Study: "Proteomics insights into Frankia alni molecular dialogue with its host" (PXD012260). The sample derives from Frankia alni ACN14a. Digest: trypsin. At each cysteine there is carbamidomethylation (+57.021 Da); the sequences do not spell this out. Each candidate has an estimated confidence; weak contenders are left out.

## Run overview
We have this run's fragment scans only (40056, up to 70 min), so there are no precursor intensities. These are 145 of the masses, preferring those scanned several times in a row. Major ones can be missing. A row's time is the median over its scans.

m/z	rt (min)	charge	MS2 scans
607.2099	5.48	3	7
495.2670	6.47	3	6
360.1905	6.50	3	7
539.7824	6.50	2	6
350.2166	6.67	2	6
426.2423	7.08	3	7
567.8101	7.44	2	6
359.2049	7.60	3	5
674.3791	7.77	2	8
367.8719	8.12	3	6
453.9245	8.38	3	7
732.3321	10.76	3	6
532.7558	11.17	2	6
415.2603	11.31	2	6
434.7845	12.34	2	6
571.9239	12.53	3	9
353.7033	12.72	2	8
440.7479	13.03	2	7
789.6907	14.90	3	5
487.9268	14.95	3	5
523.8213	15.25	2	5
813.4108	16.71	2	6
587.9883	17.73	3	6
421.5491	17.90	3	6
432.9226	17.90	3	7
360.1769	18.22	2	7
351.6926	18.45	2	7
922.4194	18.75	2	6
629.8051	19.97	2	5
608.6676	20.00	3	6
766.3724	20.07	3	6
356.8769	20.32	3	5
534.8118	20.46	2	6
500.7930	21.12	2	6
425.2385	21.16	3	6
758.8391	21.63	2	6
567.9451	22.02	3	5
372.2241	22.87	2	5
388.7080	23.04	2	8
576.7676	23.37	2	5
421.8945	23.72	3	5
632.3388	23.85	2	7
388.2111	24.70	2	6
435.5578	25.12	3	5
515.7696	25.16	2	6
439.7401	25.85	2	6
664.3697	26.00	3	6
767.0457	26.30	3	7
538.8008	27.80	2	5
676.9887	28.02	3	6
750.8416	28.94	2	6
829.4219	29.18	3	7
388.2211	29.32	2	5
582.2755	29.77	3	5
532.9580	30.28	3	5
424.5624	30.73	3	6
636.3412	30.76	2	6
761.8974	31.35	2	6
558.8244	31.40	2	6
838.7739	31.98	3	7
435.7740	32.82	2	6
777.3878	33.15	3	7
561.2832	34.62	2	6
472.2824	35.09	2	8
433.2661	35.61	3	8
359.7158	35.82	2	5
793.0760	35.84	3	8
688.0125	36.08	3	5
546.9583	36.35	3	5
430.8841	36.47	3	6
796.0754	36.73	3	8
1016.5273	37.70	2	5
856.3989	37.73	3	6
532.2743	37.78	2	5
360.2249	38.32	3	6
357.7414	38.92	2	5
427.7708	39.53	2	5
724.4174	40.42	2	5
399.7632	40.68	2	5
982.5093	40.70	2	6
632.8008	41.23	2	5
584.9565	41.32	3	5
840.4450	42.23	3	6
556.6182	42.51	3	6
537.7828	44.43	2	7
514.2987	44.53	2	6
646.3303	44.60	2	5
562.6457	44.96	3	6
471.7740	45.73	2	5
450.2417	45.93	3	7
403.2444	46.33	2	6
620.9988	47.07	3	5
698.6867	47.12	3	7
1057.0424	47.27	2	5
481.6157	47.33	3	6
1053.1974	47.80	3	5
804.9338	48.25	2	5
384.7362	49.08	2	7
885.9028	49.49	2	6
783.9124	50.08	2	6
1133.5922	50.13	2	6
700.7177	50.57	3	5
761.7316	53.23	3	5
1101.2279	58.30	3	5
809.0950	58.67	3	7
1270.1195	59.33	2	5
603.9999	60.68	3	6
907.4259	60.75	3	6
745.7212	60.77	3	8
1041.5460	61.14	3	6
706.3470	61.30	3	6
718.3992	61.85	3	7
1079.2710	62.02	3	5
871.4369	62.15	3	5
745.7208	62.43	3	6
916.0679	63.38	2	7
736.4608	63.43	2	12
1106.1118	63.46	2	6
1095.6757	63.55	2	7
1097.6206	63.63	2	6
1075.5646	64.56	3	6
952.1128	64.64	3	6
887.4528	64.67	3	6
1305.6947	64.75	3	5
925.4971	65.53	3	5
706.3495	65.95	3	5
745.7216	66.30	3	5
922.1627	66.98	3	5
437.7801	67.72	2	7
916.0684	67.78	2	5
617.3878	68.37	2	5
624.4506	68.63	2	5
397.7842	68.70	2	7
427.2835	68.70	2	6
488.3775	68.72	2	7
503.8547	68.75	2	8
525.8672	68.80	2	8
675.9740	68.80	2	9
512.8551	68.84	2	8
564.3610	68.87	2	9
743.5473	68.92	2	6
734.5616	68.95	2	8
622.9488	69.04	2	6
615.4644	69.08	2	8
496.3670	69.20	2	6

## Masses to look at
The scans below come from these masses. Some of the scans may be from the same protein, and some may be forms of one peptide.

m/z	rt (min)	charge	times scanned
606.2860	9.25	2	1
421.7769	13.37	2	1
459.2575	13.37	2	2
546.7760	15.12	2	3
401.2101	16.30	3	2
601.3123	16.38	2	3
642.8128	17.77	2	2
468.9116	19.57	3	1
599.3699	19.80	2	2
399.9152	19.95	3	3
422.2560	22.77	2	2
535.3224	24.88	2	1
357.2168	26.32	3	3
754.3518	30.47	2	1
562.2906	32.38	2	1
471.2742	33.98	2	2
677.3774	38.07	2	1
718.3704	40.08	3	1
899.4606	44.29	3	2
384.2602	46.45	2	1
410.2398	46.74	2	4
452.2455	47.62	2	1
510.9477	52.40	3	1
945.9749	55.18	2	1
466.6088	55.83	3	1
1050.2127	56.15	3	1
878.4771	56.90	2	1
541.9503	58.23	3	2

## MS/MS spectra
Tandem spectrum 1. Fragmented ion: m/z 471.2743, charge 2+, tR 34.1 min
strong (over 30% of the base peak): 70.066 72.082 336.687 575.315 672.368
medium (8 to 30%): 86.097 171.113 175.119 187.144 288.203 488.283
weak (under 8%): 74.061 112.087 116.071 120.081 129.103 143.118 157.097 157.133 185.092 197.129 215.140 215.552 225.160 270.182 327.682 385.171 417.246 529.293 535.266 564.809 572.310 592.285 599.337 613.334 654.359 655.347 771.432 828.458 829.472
Peak assignments: 70.066 (imm P), 72.082 (imm V), 86.097 (imm L/I), 112.087 (imm R-NH3), 129.103 (GV-CO internal), 143.118 (a2), 157.097 (GV internal), 171.113 (b2), 175.119 (y1), 185.092 (PS internal), 197.129 (VP internal), 270.182 (b3), 288.203 (y2), 327.682 (y6-H2O++), 336.687 (y6++), 385.171 (PSAE internal), 417.246 (y3), 488.283 (y4), 575.315 (y5), 655.347 (y6-NH3), 672.368 (y6), 771.432 (y7), 828.458 (y8)
Interpretation: LGVPSAEIR
Probability: 99%
Could also be: none close
From: Malate dehydrogenase (mdh, Q0RE66)

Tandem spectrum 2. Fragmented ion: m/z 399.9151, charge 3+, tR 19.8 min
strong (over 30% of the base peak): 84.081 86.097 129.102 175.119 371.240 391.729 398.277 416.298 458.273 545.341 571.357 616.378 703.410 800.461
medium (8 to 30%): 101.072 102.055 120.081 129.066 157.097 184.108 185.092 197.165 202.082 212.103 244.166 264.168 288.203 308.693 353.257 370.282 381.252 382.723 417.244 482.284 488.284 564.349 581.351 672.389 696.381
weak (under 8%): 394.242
Peak assignments: 84.081 (imm K-NH3), 86.097 (imm L/I), 102.055 (imm E), 129.102 (y1-H2O), 157.097 (GV internal), 185.092 (PS internal), 264.168 (y4-H2O++), 308.693 (y5++), 370.282 (a4), 381.252 (b4-NH3), 382.723 (b8-H2O++), 394.242 (prec-NH3+++), 398.277 (b4), 416.298 (y3), 545.341 (y4), 564.349 (b6-H2O), 616.378 (y5), 703.410 (y6), 800.461 (y7)
Interpretation: KLGVPSAEIRK
Probability: 99%
Could also be: none close
From: Malate dehydrogenase (mdh, Q0RE66)

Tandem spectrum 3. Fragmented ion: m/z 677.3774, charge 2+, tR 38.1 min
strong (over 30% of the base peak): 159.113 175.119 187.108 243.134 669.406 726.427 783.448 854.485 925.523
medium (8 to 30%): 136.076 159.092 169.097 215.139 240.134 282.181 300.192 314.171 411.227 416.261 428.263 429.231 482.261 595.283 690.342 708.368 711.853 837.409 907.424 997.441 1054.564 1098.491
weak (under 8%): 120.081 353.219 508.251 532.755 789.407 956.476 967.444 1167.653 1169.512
Peak assignments: 159.113 (a2), 169.097 (b2-H2O), 175.119 (y1), 187.108 (b2), 215.139 (LE-CO internal), 243.134 (LE internal), 282.181 (b3-H2O), 300.192 (b3), 314.171 (LEA internal), 411.227 (b4-H2O), 416.261 (y4), 429.231 (b4), 482.261 (b5-H2O), 669.406 (y7), 726.427 (y8), 783.448 (y9), 854.485 (y10), 925.523 (y11), 1054.564 (y12), 1167.653 (y13)
Interpretation: SVLEAAGGPGVAAVR
Probability: 99%
Could also be: none close
From: Glycosyl transferase (FRAAL4552, Q0RH39)
Probably mixed in: VSATCELSFGER/2 at m/z 678.32, with 508.251 (y4), 595.283 (y5), 708.368 (y6), 837.409 (y7), 997.441 (y8), 1098.491 (y9)

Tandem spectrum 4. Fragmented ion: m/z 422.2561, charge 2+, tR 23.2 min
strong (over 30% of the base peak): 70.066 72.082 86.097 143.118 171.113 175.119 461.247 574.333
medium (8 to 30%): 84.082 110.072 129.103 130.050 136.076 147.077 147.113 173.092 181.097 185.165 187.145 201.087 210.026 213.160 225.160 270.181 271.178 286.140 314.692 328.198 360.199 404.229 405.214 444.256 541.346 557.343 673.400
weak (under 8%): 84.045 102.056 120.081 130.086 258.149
Peak assignments: 72.082 (imm V), 86.097 (imm L/I), 143.118 (a2), 171.113 (b2), 175.119 (y1), 185.165 (VI-CO internal), 213.160 (VI internal), 270.181 (b3), 328.198 (y7-H2O++), 360.199 (y4), 461.247 (y5), 574.333 (y6), 673.400 (y7)
Interpretation: AVVITGAGR
Probability: 65%
Could also be: AVVLTGAGR, 35%
I/L variants: identical fragment masses.
From: Acyl-CoA hydratase (FRAAL0884, Q0RSB3)

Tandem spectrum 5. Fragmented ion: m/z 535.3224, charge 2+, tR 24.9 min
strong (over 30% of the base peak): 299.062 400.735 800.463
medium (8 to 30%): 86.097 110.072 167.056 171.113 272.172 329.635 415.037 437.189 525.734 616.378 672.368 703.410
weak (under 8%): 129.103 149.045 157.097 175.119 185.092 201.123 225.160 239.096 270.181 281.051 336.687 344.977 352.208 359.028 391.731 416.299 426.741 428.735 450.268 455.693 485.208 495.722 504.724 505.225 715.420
Against scan 2, this peptide measures about 128.09 Da lighter. Recurring here: that scan's y3, y5, y6 and y7. Moved by the same mass: scan 2's b4 to 270.181 (b3 here).
Peak assignments: 86.097 (imm L/I), 129.103 (y1-H2O), 157.097 (GV internal), 171.113 (b2), 185.092 (PS internal), 270.181 (b3), 352.208 (y6++), 391.731 (y7-H2O++), 400.735 (y7++), 416.299 (y3), 450.268 (y8++), 616.378 (y5), 703.410 (y6), 800.463 (y7)
Interpretation: LGVPSAEIRK
Probability: 99%
Could also be: none close
From: Malate dehydrogenase (mdh, Q0RE66)

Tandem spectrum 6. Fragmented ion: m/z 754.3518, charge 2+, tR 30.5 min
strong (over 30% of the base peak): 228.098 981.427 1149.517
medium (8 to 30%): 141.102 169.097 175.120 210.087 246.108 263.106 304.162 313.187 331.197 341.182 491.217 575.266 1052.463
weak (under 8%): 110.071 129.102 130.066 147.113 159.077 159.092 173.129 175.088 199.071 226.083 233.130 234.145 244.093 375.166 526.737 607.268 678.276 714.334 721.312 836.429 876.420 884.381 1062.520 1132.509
Peak assignments: no assignments
Interpretation: not identified

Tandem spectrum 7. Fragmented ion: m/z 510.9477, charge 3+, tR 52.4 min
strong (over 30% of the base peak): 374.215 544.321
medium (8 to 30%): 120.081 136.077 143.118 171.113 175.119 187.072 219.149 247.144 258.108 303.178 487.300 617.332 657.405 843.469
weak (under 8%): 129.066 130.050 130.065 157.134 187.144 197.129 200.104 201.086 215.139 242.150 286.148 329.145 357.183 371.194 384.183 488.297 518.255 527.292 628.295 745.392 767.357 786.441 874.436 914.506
Peak assignments: 120.081 (imm F), 129.066 (GA internal), 143.118 (LG-CO internal), 171.113 (LG internal), 175.119 (y1), 187.072 (GE internal), 200.104 (AQ internal), 201.086 (AE internal), 219.149 (a2), 242.150 (LGA internal), 247.144 (b2), 258.108 (GAE internal), 286.148 (y2-NH3), 303.178 (y2), 329.145 (GAEA internal), 371.194 (LGAE internal), 374.215 (y3), 487.300 (y4), 527.292 (y5-NH3), 544.321 (y5), 617.332 (b6), 657.405 (y6), 745.392 (b8), 786.441 (y7), 843.469 (y8), 874.436 (b9), 914.506 (y9)
Interpretation: VFLGAEAGELGLAQR
Probability: 99%
Could also be: none close
From: Acyl-CoA hydratase (FRAAL0884, Q0RSB3)

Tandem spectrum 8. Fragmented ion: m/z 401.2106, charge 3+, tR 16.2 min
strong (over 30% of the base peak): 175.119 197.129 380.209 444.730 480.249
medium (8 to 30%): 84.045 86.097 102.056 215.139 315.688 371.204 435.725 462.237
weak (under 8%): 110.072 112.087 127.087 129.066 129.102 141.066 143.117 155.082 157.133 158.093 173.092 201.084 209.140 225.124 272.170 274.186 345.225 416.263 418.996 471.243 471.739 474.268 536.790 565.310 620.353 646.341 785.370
Peak assignments: 84.045 (imm E-H2O), 86.097 (imm L/I), 102.056 (a1), 112.087 (imm R-NH3), 158.093 (y1-NH3), 175.119 (y1), 215.139 (a2), 225.124 (b2-H2O), 274.186 (y2), 315.688 (y5++), 345.225 (y3), 371.204 (y6-H2O++), 380.209 (y6++), 435.725 (y7-H2O++), 444.730 (y7++), 471.243 (y8-H2O++), 471.739 (y8-NH3++), 474.268 (y4), 480.249 (y8++), 536.790 (y9++)
Interpretation: ELAEEREAVR
Probability: 99%
Could also be: none close
From: Malate dehydrogenase (mdh, Q0RE66)

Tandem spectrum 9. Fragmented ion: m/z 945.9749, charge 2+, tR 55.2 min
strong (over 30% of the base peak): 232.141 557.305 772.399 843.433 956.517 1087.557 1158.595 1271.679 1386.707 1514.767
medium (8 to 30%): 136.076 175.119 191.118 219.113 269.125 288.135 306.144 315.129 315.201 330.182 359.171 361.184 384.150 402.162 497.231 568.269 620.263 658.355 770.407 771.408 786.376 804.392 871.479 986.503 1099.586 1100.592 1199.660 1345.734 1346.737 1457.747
Peak assignments: 175.119 (y1), 191.118 (a2), 219.113 (b2), 232.141 (y2), 288.135 (b3-H2O), 306.144 (b3), 315.129 (AGAD internal), 359.171 (b4-H2O), 361.184 (y3), 557.305 (y5), 620.263 (b7), 658.355 (y6), 772.399 (y7), 786.376 (b9-H2O), 804.392 (b9), 843.433 (y8), 956.517 (y9), 1087.557 (y10), 1158.595 (y11), 1271.679 (y12), 1386.707 (y13), 1457.747 (y14), 1514.767 (y15)
Interpretation: AFSAGADLAMLANTPVEGR
Probability: 99%
Could also be: none close
From: Acyl-CoA hydratase (FRAAL0884, Q0RSB3)

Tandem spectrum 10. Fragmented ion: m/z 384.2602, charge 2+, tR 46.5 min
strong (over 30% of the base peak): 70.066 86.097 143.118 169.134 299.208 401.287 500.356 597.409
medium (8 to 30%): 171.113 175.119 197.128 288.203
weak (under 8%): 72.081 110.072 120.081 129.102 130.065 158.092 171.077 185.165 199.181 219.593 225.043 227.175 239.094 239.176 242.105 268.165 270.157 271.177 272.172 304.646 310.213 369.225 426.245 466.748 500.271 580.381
Peak assignments: 70.066 (imm P), 72.081 (imm V), 86.097 (imm L/I), 143.118 (a2), 158.092 (y1-NH3), 169.134 (PV-CO internal), 171.113 (b2), 175.119 (y1), 197.128 (PV internal), 199.181 (LL-CO internal), 227.175 (LL internal), 268.165 (b3), 271.177 (y2-NH3), 288.203 (y2), 299.208 (y5++), 310.213 (LPV internal), 401.287 (y3), 500.356 (y4), 580.381 (y5-NH3), 597.409 (y5)
Interpretation: GLPVLLR
Probability: 99%
Could also be: none close
From: Glycosyl transferase (FRAAL4552, Q0RH39)

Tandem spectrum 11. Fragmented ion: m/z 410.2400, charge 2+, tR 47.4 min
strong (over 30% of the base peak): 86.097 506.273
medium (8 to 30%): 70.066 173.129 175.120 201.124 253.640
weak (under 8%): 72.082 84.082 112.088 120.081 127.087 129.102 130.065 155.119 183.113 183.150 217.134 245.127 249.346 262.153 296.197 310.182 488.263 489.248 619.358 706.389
Peak assignments: 70.066 (imm P), 86.097 (imm L/I), 112.088 (imm R-NH3), 120.081 (imm F), 173.129 (a2), 175.120 (y1), 183.113 (b2-H2O), 201.124 (b2), 245.127 (y2-NH3), 253.640 (y4++), 262.153 (y2), 296.197 (b3-H2O), 310.182 (y5++), 488.263 (y4-H2O), 489.248 (y4-NH3), 506.273 (y4), 619.358 (y5), 706.389 (y6)
Interpretation: LSLPFSR
Probability: 99%
Could also be: none close
From: Acyl-CoA hydratase (FRAAL0884, Q0RSB3)

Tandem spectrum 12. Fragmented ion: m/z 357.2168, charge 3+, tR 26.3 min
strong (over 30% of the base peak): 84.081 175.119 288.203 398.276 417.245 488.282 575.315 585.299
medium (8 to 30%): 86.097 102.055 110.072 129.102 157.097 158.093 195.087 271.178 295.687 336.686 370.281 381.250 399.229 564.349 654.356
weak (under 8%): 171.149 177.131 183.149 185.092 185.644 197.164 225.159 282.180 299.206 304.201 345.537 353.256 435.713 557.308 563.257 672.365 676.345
Against scan 1, this peptide measures about 128.09 Da heavier. Recurring here: scan 1's y1, y2, y3, y4, y5, y6 and y6++. Shifted by that mass: scan 1's b2 to 299.206 (b3 here), b3 to 398.276 (b4 here).
Peak assignments: 84.081 (imm K-NH3), 86.097 (imm L/I), 102.055 (imm E), 129.102 (GV-CO internal), 157.097 (GV internal), 158.093 (y1-NH3), 175.119 (y1), 185.092 (PS internal), 225.159 (b2-NH3), 271.178 (y2-NH3), 282.180 (b3-NH3), 288.203 (y2), 299.206 (b3), 336.686 (y6++), 370.281 (a4), 381.250 (b4-NH3), 398.276 (b4), 417.245 (y3), 488.282 (y4), 557.308 (y5-H2O), 564.349 (b6-H2O), 575.315 (y5), 654.356 (y6-H2O), 672.365 (y6)
Interpretation: KLGVPSAEIR
Probability: 99%
Could also be: none close
From: Malate dehydrogenase (mdh, Q0RE66)

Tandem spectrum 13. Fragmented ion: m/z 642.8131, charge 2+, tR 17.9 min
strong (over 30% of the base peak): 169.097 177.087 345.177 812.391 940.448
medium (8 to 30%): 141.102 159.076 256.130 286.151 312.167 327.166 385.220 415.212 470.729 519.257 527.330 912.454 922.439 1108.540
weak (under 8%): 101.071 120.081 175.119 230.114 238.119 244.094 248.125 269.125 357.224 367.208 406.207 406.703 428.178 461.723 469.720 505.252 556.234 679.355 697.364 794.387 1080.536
Peak assignments: 101.071 (imm Q), 141.102 (PA-CO internal), 159.076 (y2-H2O), 169.097 (PA internal), 177.087 (y2), 230.114 (y3-H2O), 238.119 (PAS-H2O internal), 244.094 (DQ internal), 248.125 (y3), 256.130 (PAS internal), 269.125 (b2-NH3), 286.151 (b2), 327.166 (y4-H2O), 345.177 (y4), 357.224 (a3), 367.208 (b3-H2O), 385.220 (b3), 406.703 (b8++), 428.178 (PGGTD internal), 461.723 (b9-H2O++), 470.729 (b9++), 519.257 (b10++), 556.234 (PGGTDQ internal), 679.355 (b7-H2O), 697.364 (b7), 794.387 (b8-H2O), 812.391 (b8), 912.454 (a9), 922.439 (b9-H2O), 940.448 (b9), 1108.540 (b11)
Interpretation: ERVPGGTDQPASA
Probability: 99%
Could also be: none close
From: Acyl-CoA hydratase (FRAAL0884, Q0RSB3)

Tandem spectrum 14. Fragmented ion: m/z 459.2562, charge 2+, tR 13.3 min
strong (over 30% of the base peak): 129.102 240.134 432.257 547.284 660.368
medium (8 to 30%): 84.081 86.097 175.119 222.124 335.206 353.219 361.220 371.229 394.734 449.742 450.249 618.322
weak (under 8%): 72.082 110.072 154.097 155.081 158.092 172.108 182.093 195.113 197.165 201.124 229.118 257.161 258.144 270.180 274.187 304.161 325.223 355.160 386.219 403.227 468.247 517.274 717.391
Peak assignments: 72.082 (imm V), 84.081 (imm K-NH3), 86.097 (imm L/I), 158.092 (y1-NH3), 175.119 (y1), 201.124 (ID-CO internal), 229.118 (ID internal), 240.134 (b2-H2O), 257.161 (y2-NH3), 258.144 (b2), 274.187 (y2), 353.219 (b3-H2O), 361.220 (y3), 371.229 (b3), 386.219 (y7-NH3++), 394.734 (y7++), 432.257 (y4), 450.249 (prec-H2O++), 468.247 (b4-H2O), 547.284 (y5), 660.368 (y6)
Interpretation: EKIDASVR
Probability: 99%
Could also be: none close
From: Malate dehydrogenase (mdh, Q0RE66)
Probably mixed in: QAVTNVER/2 at m/z 458.75, with 304.161 (y2), 403.227 (y3), 517.274 (y4), 618.322 (y5), 717.391 (y6)

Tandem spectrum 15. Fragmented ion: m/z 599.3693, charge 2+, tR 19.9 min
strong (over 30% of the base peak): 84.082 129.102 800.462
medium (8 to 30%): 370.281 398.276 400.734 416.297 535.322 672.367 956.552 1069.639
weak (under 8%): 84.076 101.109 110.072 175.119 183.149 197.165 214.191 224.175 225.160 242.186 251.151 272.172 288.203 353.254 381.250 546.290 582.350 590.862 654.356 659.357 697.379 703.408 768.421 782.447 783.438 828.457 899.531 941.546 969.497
Same neutral mass as scan 2, at another charge and at about the same time. The peaks in common include that scan's b4, y3, y6 and y7.
Peak assignments: 101.109 (a1), 129.102 (y1-H2O), 214.191 (a2), 224.175 (b2-H2O), 225.160 (b2-NH3), 242.186 (b2), 370.281 (a4), 381.250 (b4-NH3), 398.276 (b4), 400.734 (y7++), 416.297 (y3), 535.322 (y10++), 654.356 (PSAEIR internal), 703.408 (y6), 782.447 (b8), 783.438 (y7-NH3), 800.462 (y7), 899.531 (y8), 956.552 (y9), 1069.639 (y10)
Interpretation: KLGVPSAEIRK
Probability: 99%
Could also be: none close
From: Malate dehydrogenase (mdh, Q0RE66)

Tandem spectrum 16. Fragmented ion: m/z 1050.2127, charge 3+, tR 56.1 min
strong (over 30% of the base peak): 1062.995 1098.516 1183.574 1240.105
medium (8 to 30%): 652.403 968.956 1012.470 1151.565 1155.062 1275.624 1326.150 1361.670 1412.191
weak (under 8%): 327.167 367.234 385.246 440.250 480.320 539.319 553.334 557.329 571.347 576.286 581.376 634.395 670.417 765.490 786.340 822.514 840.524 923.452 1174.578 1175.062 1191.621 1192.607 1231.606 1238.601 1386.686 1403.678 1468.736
Peak assignments: no assignments
Interpretation: no confident match

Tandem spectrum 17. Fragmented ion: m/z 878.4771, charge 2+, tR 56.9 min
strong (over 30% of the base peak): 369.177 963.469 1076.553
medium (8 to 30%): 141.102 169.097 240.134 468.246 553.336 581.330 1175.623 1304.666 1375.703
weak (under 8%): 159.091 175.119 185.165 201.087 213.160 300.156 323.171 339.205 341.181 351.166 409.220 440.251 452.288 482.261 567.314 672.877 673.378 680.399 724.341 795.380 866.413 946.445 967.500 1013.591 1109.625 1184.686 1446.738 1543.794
Peak assignments: 141.102 (PA-CO internal), 159.091 (imm W), 169.097 (PA internal), 175.119 (y1), 185.165 (a2), 201.087 (AE internal), 213.160 (b2), 240.134 (PAA internal), 300.156 (AEV internal), 369.177 (PAAE internal), 409.220 (y3), 452.288 (b5), 468.246 (PAAEV internal), 553.336 (a6), 581.330 (b6), 680.399 (b7), 724.341 (y5), 795.380 (y6), 866.413 (y7), 946.445 (y8-NH3), 963.469 (y8), 1076.553 (y9), 1175.623 (y10), 1304.666 (y11), 1375.703 (y12), 1446.738 (y13), 1543.794 (y14)
Interpretation: VLPAAEVLPAAWEYAR
Probability: 99%
Could also be: none close
From: Acyl-CoA hydratase (FRAAL0884, Q0RSB3)

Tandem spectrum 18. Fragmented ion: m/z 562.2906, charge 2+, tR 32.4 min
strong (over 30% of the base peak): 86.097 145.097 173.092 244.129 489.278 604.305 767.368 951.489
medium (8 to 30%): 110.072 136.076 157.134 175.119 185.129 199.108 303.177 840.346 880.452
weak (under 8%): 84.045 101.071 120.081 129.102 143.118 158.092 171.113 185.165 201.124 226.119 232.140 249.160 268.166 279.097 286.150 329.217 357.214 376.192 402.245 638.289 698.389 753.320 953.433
Peak assignments: 86.097 (imm L/I), 136.076 (imm Y), 143.118 (VA-CO internal), 145.097 (a2), 157.134 (AL-CO internal), 158.092 (y1-NH3), 171.113 (VA internal), 173.092 (b2), 175.119 (y1), 185.129 (AL internal), 226.119 (b3-H2O), 232.140 (y2), 244.129 (b3), 279.097 (YD internal), 286.150 (y3-NH3), 303.177 (y3), 329.217 (a4), 357.214 (b4), 402.245 (y4), 489.278 (y5), 604.305 (y6), 767.368 (y7), 880.452 (y8), 951.489 (y9)
Interpretation: TAALYDSVAGR
Probability: 99%
Could also be: none close
From: Glycosyl transferase (FRAAL4552, Q0RH39)
Probably mixed in: TALSDFDSNR/2 at m/z 563.26, with 376.192 (y3), 638.289 (y5), 753.320 (y6), 840.346 (y7), 953.433 (y8)

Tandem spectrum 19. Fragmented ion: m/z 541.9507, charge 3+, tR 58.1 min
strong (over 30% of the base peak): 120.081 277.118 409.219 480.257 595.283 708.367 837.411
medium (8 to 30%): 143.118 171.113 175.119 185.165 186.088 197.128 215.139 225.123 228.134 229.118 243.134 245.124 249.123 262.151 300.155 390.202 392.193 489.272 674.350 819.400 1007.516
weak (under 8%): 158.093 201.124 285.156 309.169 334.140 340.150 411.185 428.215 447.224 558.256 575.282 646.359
Peak assignments: 120.081 (imm F), 143.118 (GL-CO internal), 158.093 (y1-NH3), 171.113 (GL internal), 175.119 (y1), 186.088 (QG internal), 201.124 (LD-CO internal), 215.139 (EI-CO internal), 225.123 (EI-H2O internal), 228.134 (VQ internal), 229.118 (LD internal), 243.134 (EI internal), 245.124 (y2-NH3), 249.123 (a2), 262.151 (y2), 277.118 (b2), 285.156 (VQG internal), 300.155 (GLE internal), 334.140 (DAF internal), 390.202 (b3), 392.193 (y3-NH3), 409.219 (y3), 428.215 (QGLE internal), 447.224 (LDAF internal), 480.257 (y4), 489.272 (b4), 595.283 (y5), 646.359 (a6), 674.350 (b6), 708.367 (y6), 819.400 (y7-H2O), 837.411 (y7), 1007.516 (y9)
Interpretation: FEIVQGLELDAFSR
Probability: 99%
Could also be: none close
From: Malate dehydrogenase (mdh, Q0RE66)

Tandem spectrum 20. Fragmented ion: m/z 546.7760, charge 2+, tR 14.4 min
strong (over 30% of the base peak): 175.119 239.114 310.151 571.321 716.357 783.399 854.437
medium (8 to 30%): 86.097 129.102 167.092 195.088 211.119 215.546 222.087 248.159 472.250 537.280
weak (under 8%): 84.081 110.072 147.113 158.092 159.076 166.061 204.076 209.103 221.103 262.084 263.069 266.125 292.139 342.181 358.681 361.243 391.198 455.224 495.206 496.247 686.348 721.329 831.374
Peak assignments: 110.072 (imm H), 158.092 (y1-NH3), 175.119 (y1), 209.103 (HA internal), 211.119 (a2), 221.103 (b2-H2O), 239.114 (b2), 292.139 (b3-H2O), 310.151 (b3), 455.224 (y4-NH3), 472.250 (y4), 496.247 (y9++), 571.321 (y5), 686.348 (y6), 783.399 (y7), 854.437 (y8)
Interpretation: THAPDVPAER
Probability: 99%
Could also be: none close
From: Malate dehydrogenase (mdh, Q0RE66)

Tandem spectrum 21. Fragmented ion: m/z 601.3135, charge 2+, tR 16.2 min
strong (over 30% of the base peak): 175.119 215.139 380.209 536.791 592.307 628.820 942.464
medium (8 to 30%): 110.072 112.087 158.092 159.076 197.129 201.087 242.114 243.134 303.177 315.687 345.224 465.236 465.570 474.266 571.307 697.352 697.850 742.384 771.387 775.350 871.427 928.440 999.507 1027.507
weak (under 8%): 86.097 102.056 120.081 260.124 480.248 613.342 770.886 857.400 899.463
The same neutral mass as scan 8, at another charge and at about the same time. Shared peaks include that scan's y1, y3, y4, y5++, y6++, y8++ and y9++.
Peak assignments: 86.097 (imm L/I), 102.056 (a1), 112.087 (imm R-NH3), 158.092 (y1-NH3), 175.119 (y1), 201.087 (AE internal), 215.139 (a2), 243.134 (b2), 315.687 (y5++), 345.224 (y3), 380.209 (y6++), 474.266 (y4), 480.248 (y8++), 536.791 (y9++), 592.307 (prec-H2O++), 613.342 (y5-NH3), 742.384 (y6-NH3), 857.400 (b7), 871.427 (y7-NH3), 928.440 (b8), 942.464 (y8-NH3), 999.507 (a9), 1027.507 (b9)
Interpretation: ELAEEREAVR
Probability: 99%
Could also be: none close
From: Malate dehydrogenase (mdh, Q0RE66)

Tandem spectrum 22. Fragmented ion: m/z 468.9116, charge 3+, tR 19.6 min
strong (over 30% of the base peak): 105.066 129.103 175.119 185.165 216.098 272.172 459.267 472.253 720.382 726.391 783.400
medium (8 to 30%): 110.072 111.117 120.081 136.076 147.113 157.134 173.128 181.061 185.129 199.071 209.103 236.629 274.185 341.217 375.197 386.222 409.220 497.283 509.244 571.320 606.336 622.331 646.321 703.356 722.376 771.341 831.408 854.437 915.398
Against scan 20, this peptide measures about 312.18 Da heavier. The peaks in common include scan 20's y1, y4, y5, y7 and y8. Shifted by that mass: scan 20's b3 to 622.331 (b6 here).
Peak assignments: 110.072 (imm H), 157.134 (a2), 175.119 (y1), 185.129 (b2), 236.629 (y4++), 375.197 (y3), 472.253 (y4), 571.320 (y5), 622.331 (b6), 646.321 (y12++), 783.400 (y7), 854.437 (y8)
Interpretation: IAQTHAPDVPAER
Probability: 99%
Could also be: none close
From: Malate dehydrogenase (mdh, Q0RE66)

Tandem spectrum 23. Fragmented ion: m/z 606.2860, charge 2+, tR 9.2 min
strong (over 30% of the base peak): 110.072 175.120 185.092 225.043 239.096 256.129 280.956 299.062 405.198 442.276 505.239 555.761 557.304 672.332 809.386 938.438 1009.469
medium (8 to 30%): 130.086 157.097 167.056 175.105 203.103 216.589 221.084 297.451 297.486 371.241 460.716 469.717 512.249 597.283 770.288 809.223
Peak assignments: 110.072 (imm H), 175.105 (a2), 175.120 (y1), 185.092 (b2-H2O), 203.103 (b2), 256.129 (b3-H2O), 371.241 (y3), 405.198 (y7++), 442.276 (y4), 460.716 (y8-H2O++), 469.717 (y8++), 505.239 (y9++), 555.761 (y10++), 557.304 (y5), 597.283 (prec-H2O++), 672.332 (y6), 770.288 (b7), 809.386 (y7), 938.438 (y8), 1009.469 (y9)
Interpretation: TTAEHDDAPVR
Probability: 99%
Could also be: none close
From: Acyl-CoA hydratase (FRAAL0884, Q0RSB3)

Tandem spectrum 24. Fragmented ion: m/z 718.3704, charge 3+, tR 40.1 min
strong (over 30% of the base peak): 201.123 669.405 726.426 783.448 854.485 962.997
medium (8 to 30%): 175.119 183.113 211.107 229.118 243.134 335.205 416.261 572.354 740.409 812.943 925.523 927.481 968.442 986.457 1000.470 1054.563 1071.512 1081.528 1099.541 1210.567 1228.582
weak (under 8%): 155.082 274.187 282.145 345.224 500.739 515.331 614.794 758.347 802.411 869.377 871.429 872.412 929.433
Relative to scan 3, this peptide measures about 799.35 Da heavier. Recurring here: that scan's y1, y4, y7, y8, y9, y10, y11 and y12. Moved by the same mass: scan 3's b2 to 986.457 (b10 here), b3 to 1099.541 (b11 here), b4 to 1228.582 (b12 here).
Peak assignments: 155.082 (GP internal), 175.119 (y1), 201.123 (a2), 211.107 (b2-H2O), 229.118 (b2), 243.134 (LE internal), 274.187 (y2), 282.145 (b3-H2O), 335.205 (y7++), 345.224 (y3), 416.261 (y4), 515.331 (y5), 572.354 (y6), 614.794 (b12++), 669.405 (y7), 726.426 (y8), 783.448 (y9), 812.943 (y17++), 854.485 (y10), 869.377 (b9-H2O), 925.523 (y11), 927.481 (y20++), 962.997 (y21++), 968.442 (b10-H2O), 986.457 (b10), 1054.563 (y12), 1081.528 (b11-H2O), 1099.541 (b11), 1210.567 (b12-H2O), 1228.582 (b12)
Interpretation: EVAGGDDRSVLEAAGGPGVAAVR
Probability: 99%
Could also be: none close
From: Glycosyl transferase (FRAAL4552, Q0RH39)

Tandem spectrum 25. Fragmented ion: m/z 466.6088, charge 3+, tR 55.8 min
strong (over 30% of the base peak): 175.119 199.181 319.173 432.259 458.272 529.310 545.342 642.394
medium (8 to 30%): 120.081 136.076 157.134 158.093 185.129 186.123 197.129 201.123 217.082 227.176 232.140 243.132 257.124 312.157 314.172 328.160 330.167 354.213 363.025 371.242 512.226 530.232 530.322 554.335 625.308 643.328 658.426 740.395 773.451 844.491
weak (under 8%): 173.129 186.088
Peak assignments: 158.093 (y1-NH3), 175.119 (y1), 186.088 (GAG internal), 199.181 (a2), 227.176 (b2), 232.140 (y2), 257.124 (GAGA internal), 319.173 (y3), 432.259 (y4), 458.272 (y9++), 545.342 (y5), 554.335 (b7), 658.426 (y6), 740.395 (b9), 773.451 (y7), 844.491 (y8)
Interpretation: LIGAGAAADLLLSGR
Probability: 99%
Could also be: none close
From: Acyl-CoA hydratase (FRAAL0884, Q0RSB3)
Probably mixed in: ISELEAILASPVR/3 at m/z 466.60, with 201.123 (b2), 330.167 (b3), 371.242 (y3), 529.310 (y5), 642.394 (y6), 643.328 (b6)

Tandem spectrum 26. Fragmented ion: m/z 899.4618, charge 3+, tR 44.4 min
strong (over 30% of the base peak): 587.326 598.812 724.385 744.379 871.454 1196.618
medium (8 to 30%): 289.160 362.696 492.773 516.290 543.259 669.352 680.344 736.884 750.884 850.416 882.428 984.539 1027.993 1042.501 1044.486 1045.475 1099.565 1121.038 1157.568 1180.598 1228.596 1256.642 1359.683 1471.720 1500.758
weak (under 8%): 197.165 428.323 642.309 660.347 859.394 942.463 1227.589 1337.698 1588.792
Peak assignments: 289.160 (y3), 362.696 (y7++), 492.773 (y9++), 516.290 (y5), 587.326 (y6), 598.812 (y11++), 660.347 (b12-H2O++), 669.352 (b12++), 680.344 (y12++), 724.385 (y7), 744.379 (y13++), 750.884 (b13++), 871.454 (y8), 942.463 (y17++), 984.539 (y9), 1027.993 (y19++), 1099.565 (y10), 1121.038 (y20++), 1196.618 (y11), 1337.698 (b12), 1359.683 (y12), 1500.758 (b13), 1588.792 (y14)
Interpretation: KITIWGNHSATQYPDIFHAQVGGR
Probability: 99%
Could also be: none close
From: Malate dehydrogenase (mdh, Q0RE66)
Probably mixed in: VPMGSAVIGQDPNGPGFR/2 at m/z 899.95, with 543.259 (b6), 1044.486 (y10), 1157.568 (y11), 1256.642 (y12)

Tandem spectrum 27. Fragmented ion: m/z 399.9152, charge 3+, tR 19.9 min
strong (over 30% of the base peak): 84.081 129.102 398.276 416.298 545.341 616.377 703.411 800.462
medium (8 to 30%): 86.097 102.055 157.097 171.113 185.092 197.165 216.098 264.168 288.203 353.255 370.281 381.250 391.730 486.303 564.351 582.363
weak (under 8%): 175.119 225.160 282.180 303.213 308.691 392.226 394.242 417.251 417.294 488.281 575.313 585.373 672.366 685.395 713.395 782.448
Same neutral mass as scan 15, in a different charge state and at about the same time. Recurring here: scan 15's b4, b8, y3, y6 and y7.
Peak assignments: 84.081 (imm K-NH3), 86.097 (imm L/I), 102.055 (imm E), 129.102 (y1-H2O), 157.097 (GV internal), 171.113 (LG internal), 185.092 (PS internal), 225.160 (b2-NH3), 264.168 (y4-H2O++), 282.180 (b3-NH3), 303.213 (y2), 308.691 (y5++), 370.281 (a4), 381.250 (b4-NH3), 394.242 (prec-NH3+++), 398.276 (b4), 416.298 (y3), 545.341 (y4), 564.351 (b6-H2O), 582.363 (b6), 616.377 (y5), 685.395 (y6-H2O), 703.411 (y6), 782.448 (b8), 800.462 (y7)
Interpretation: KLGVPSAEIRK
Probability: 99%
Could also be: none close
From: Malate dehydrogenase (mdh, Q0RE66)

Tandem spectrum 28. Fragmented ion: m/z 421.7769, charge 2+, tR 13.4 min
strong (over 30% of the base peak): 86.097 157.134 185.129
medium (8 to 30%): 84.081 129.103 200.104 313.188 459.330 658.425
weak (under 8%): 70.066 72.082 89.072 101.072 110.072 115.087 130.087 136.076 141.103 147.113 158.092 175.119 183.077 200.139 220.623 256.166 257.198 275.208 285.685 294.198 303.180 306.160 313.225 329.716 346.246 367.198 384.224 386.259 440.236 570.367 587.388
Peak assignments: 84.081 (imm K-NH3), 86.097 (imm L/I), 101.072 (imm Q), 129.103 (y1-H2O), 130.087 (y1-NH3), 147.113 (y1), 157.134 (a2), 185.129 (b2), 200.104 (AQ internal), 200.139 (AK internal), 256.166 (b3), 257.198 (y2-H2O), 275.208 (y2), 285.685 (y5-NH3++), 294.198 (y5++), 313.188 (IAQ internal), 313.225 (LAK internal), 329.716 (y6++), 346.246 (y3), 367.198 (b4-NH3), 384.224 (b4), 386.259 (y7++), 459.330 (y4), 570.367 (y5-NH3), 587.388 (y5), 658.425 (y6)
Interpretation: AIAQLAKK
Probability: 99%
Could also be: none close
From: Malate dehydrogenase (mdh, Q0RE66)

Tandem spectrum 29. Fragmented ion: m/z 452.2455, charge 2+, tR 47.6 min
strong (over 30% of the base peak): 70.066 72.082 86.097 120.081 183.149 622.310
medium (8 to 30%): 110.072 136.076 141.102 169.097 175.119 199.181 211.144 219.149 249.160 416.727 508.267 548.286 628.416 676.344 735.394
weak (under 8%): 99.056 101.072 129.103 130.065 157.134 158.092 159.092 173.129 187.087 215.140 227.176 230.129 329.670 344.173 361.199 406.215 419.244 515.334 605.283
Peak assignments: 70.066 (imm P), 101.072 (imm Q), 120.081 (imm F), 141.102 (a2), 158.092 (y1-NH3), 169.097 (b2), 175.119 (y1), 416.727 (y6++), 735.394 (y5)
Interpretation: APQFRER
Probability: 85%
Could also be: none close
From: Acyl-CoA hydratase (FRAAL0884, Q0RSB3)

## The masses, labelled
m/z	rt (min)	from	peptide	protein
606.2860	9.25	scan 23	TTAEHDDAPVR	Acyl-CoA hydratase (Q0RSB3)
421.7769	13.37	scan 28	AIAQLAKK	mdh
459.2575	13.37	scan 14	EKIDASVR	mdh
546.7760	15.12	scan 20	THAPDVPAER	mdh
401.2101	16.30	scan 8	ELAEEREAVR	mdh
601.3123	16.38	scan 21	ELAEEREAVR	mdh
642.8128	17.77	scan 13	ERVPGGTDQPASA	Acyl-CoA hydratase (Q0RSB3)
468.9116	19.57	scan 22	IAQTHAPDVPAER	mdh
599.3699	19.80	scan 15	KLGVPSAEIRK	mdh
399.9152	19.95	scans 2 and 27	KLGVPSAEIRK	mdh
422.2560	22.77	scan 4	AVVITGAGR (I or L uncertain)	Acyl-CoA hydratase (Q0RSB3)
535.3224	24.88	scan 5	LGVPSAEIRK	mdh
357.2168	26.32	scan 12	KLGVPSAEIR	mdh
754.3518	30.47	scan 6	no label	-
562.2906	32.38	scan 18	TAALYDSVAGR	Glycosyl transferase (Q0RH39)
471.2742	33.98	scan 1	LGVPSAEIR	mdh
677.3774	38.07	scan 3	SVLEAAGGPGVAAVR	Glycosyl transferase (Q0RH39)
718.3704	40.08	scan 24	EVAGGDDRSVLEAAGGPGVAAVR	Glycosyl transferase (Q0RH39)
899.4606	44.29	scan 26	KITIWGNHSATQYPDIFHAQVGGR	mdh
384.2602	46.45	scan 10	GLPVLLR	Glycosyl transferase (Q0RH39)
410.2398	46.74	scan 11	LSLPFSR	Acyl-CoA hydratase (Q0RSB3)
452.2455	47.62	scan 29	APQFRER	Acyl-CoA hydratase (Q0RSB3)
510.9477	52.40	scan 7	VFLGAEAGELGLAQR	Acyl-CoA hydratase (Q0RSB3)
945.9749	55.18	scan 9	AFSAGADLAMLANTPVEGR	Acyl-CoA hydratase (Q0RSB3)
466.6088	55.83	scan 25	LIGAGAAADLLLSGR	Acyl-CoA hydratase (Q0RSB3)
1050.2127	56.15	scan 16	no label	-
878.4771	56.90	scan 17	VLPAAEVLPAAWEYAR	Acyl-CoA hydratase (Q0RSB3)
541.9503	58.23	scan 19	FEIVQGLELDAFSR	mdh

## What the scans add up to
- Scans 1, 2, 5, 8, 12, 14, 15, 19, 20, 21, 22, 26, 27 and 28: 11 peptides of Malate dehydrogenase (mdh, Q0RE66). These scans cover residues 140-152, 164-204 and 293-324 of its 329 residues.
- Scans 3, 10, 18 and 24: 4 peptides of Glycosyl transferase (FRAAL4552, Q0RH39). These scans cover residues 51-73, 235-241 and 394-404 of its 404 residues.
- Scans 4, 7, 9, 11, 13, 17, 23, 25 and 29: 9 peptides of Acyl-CoA hydratase (FRAAL0884, Q0RSB3). These scans cover residues 5-15, 59-86, 137-143, 159-204 and 262-279 of its 279 residues.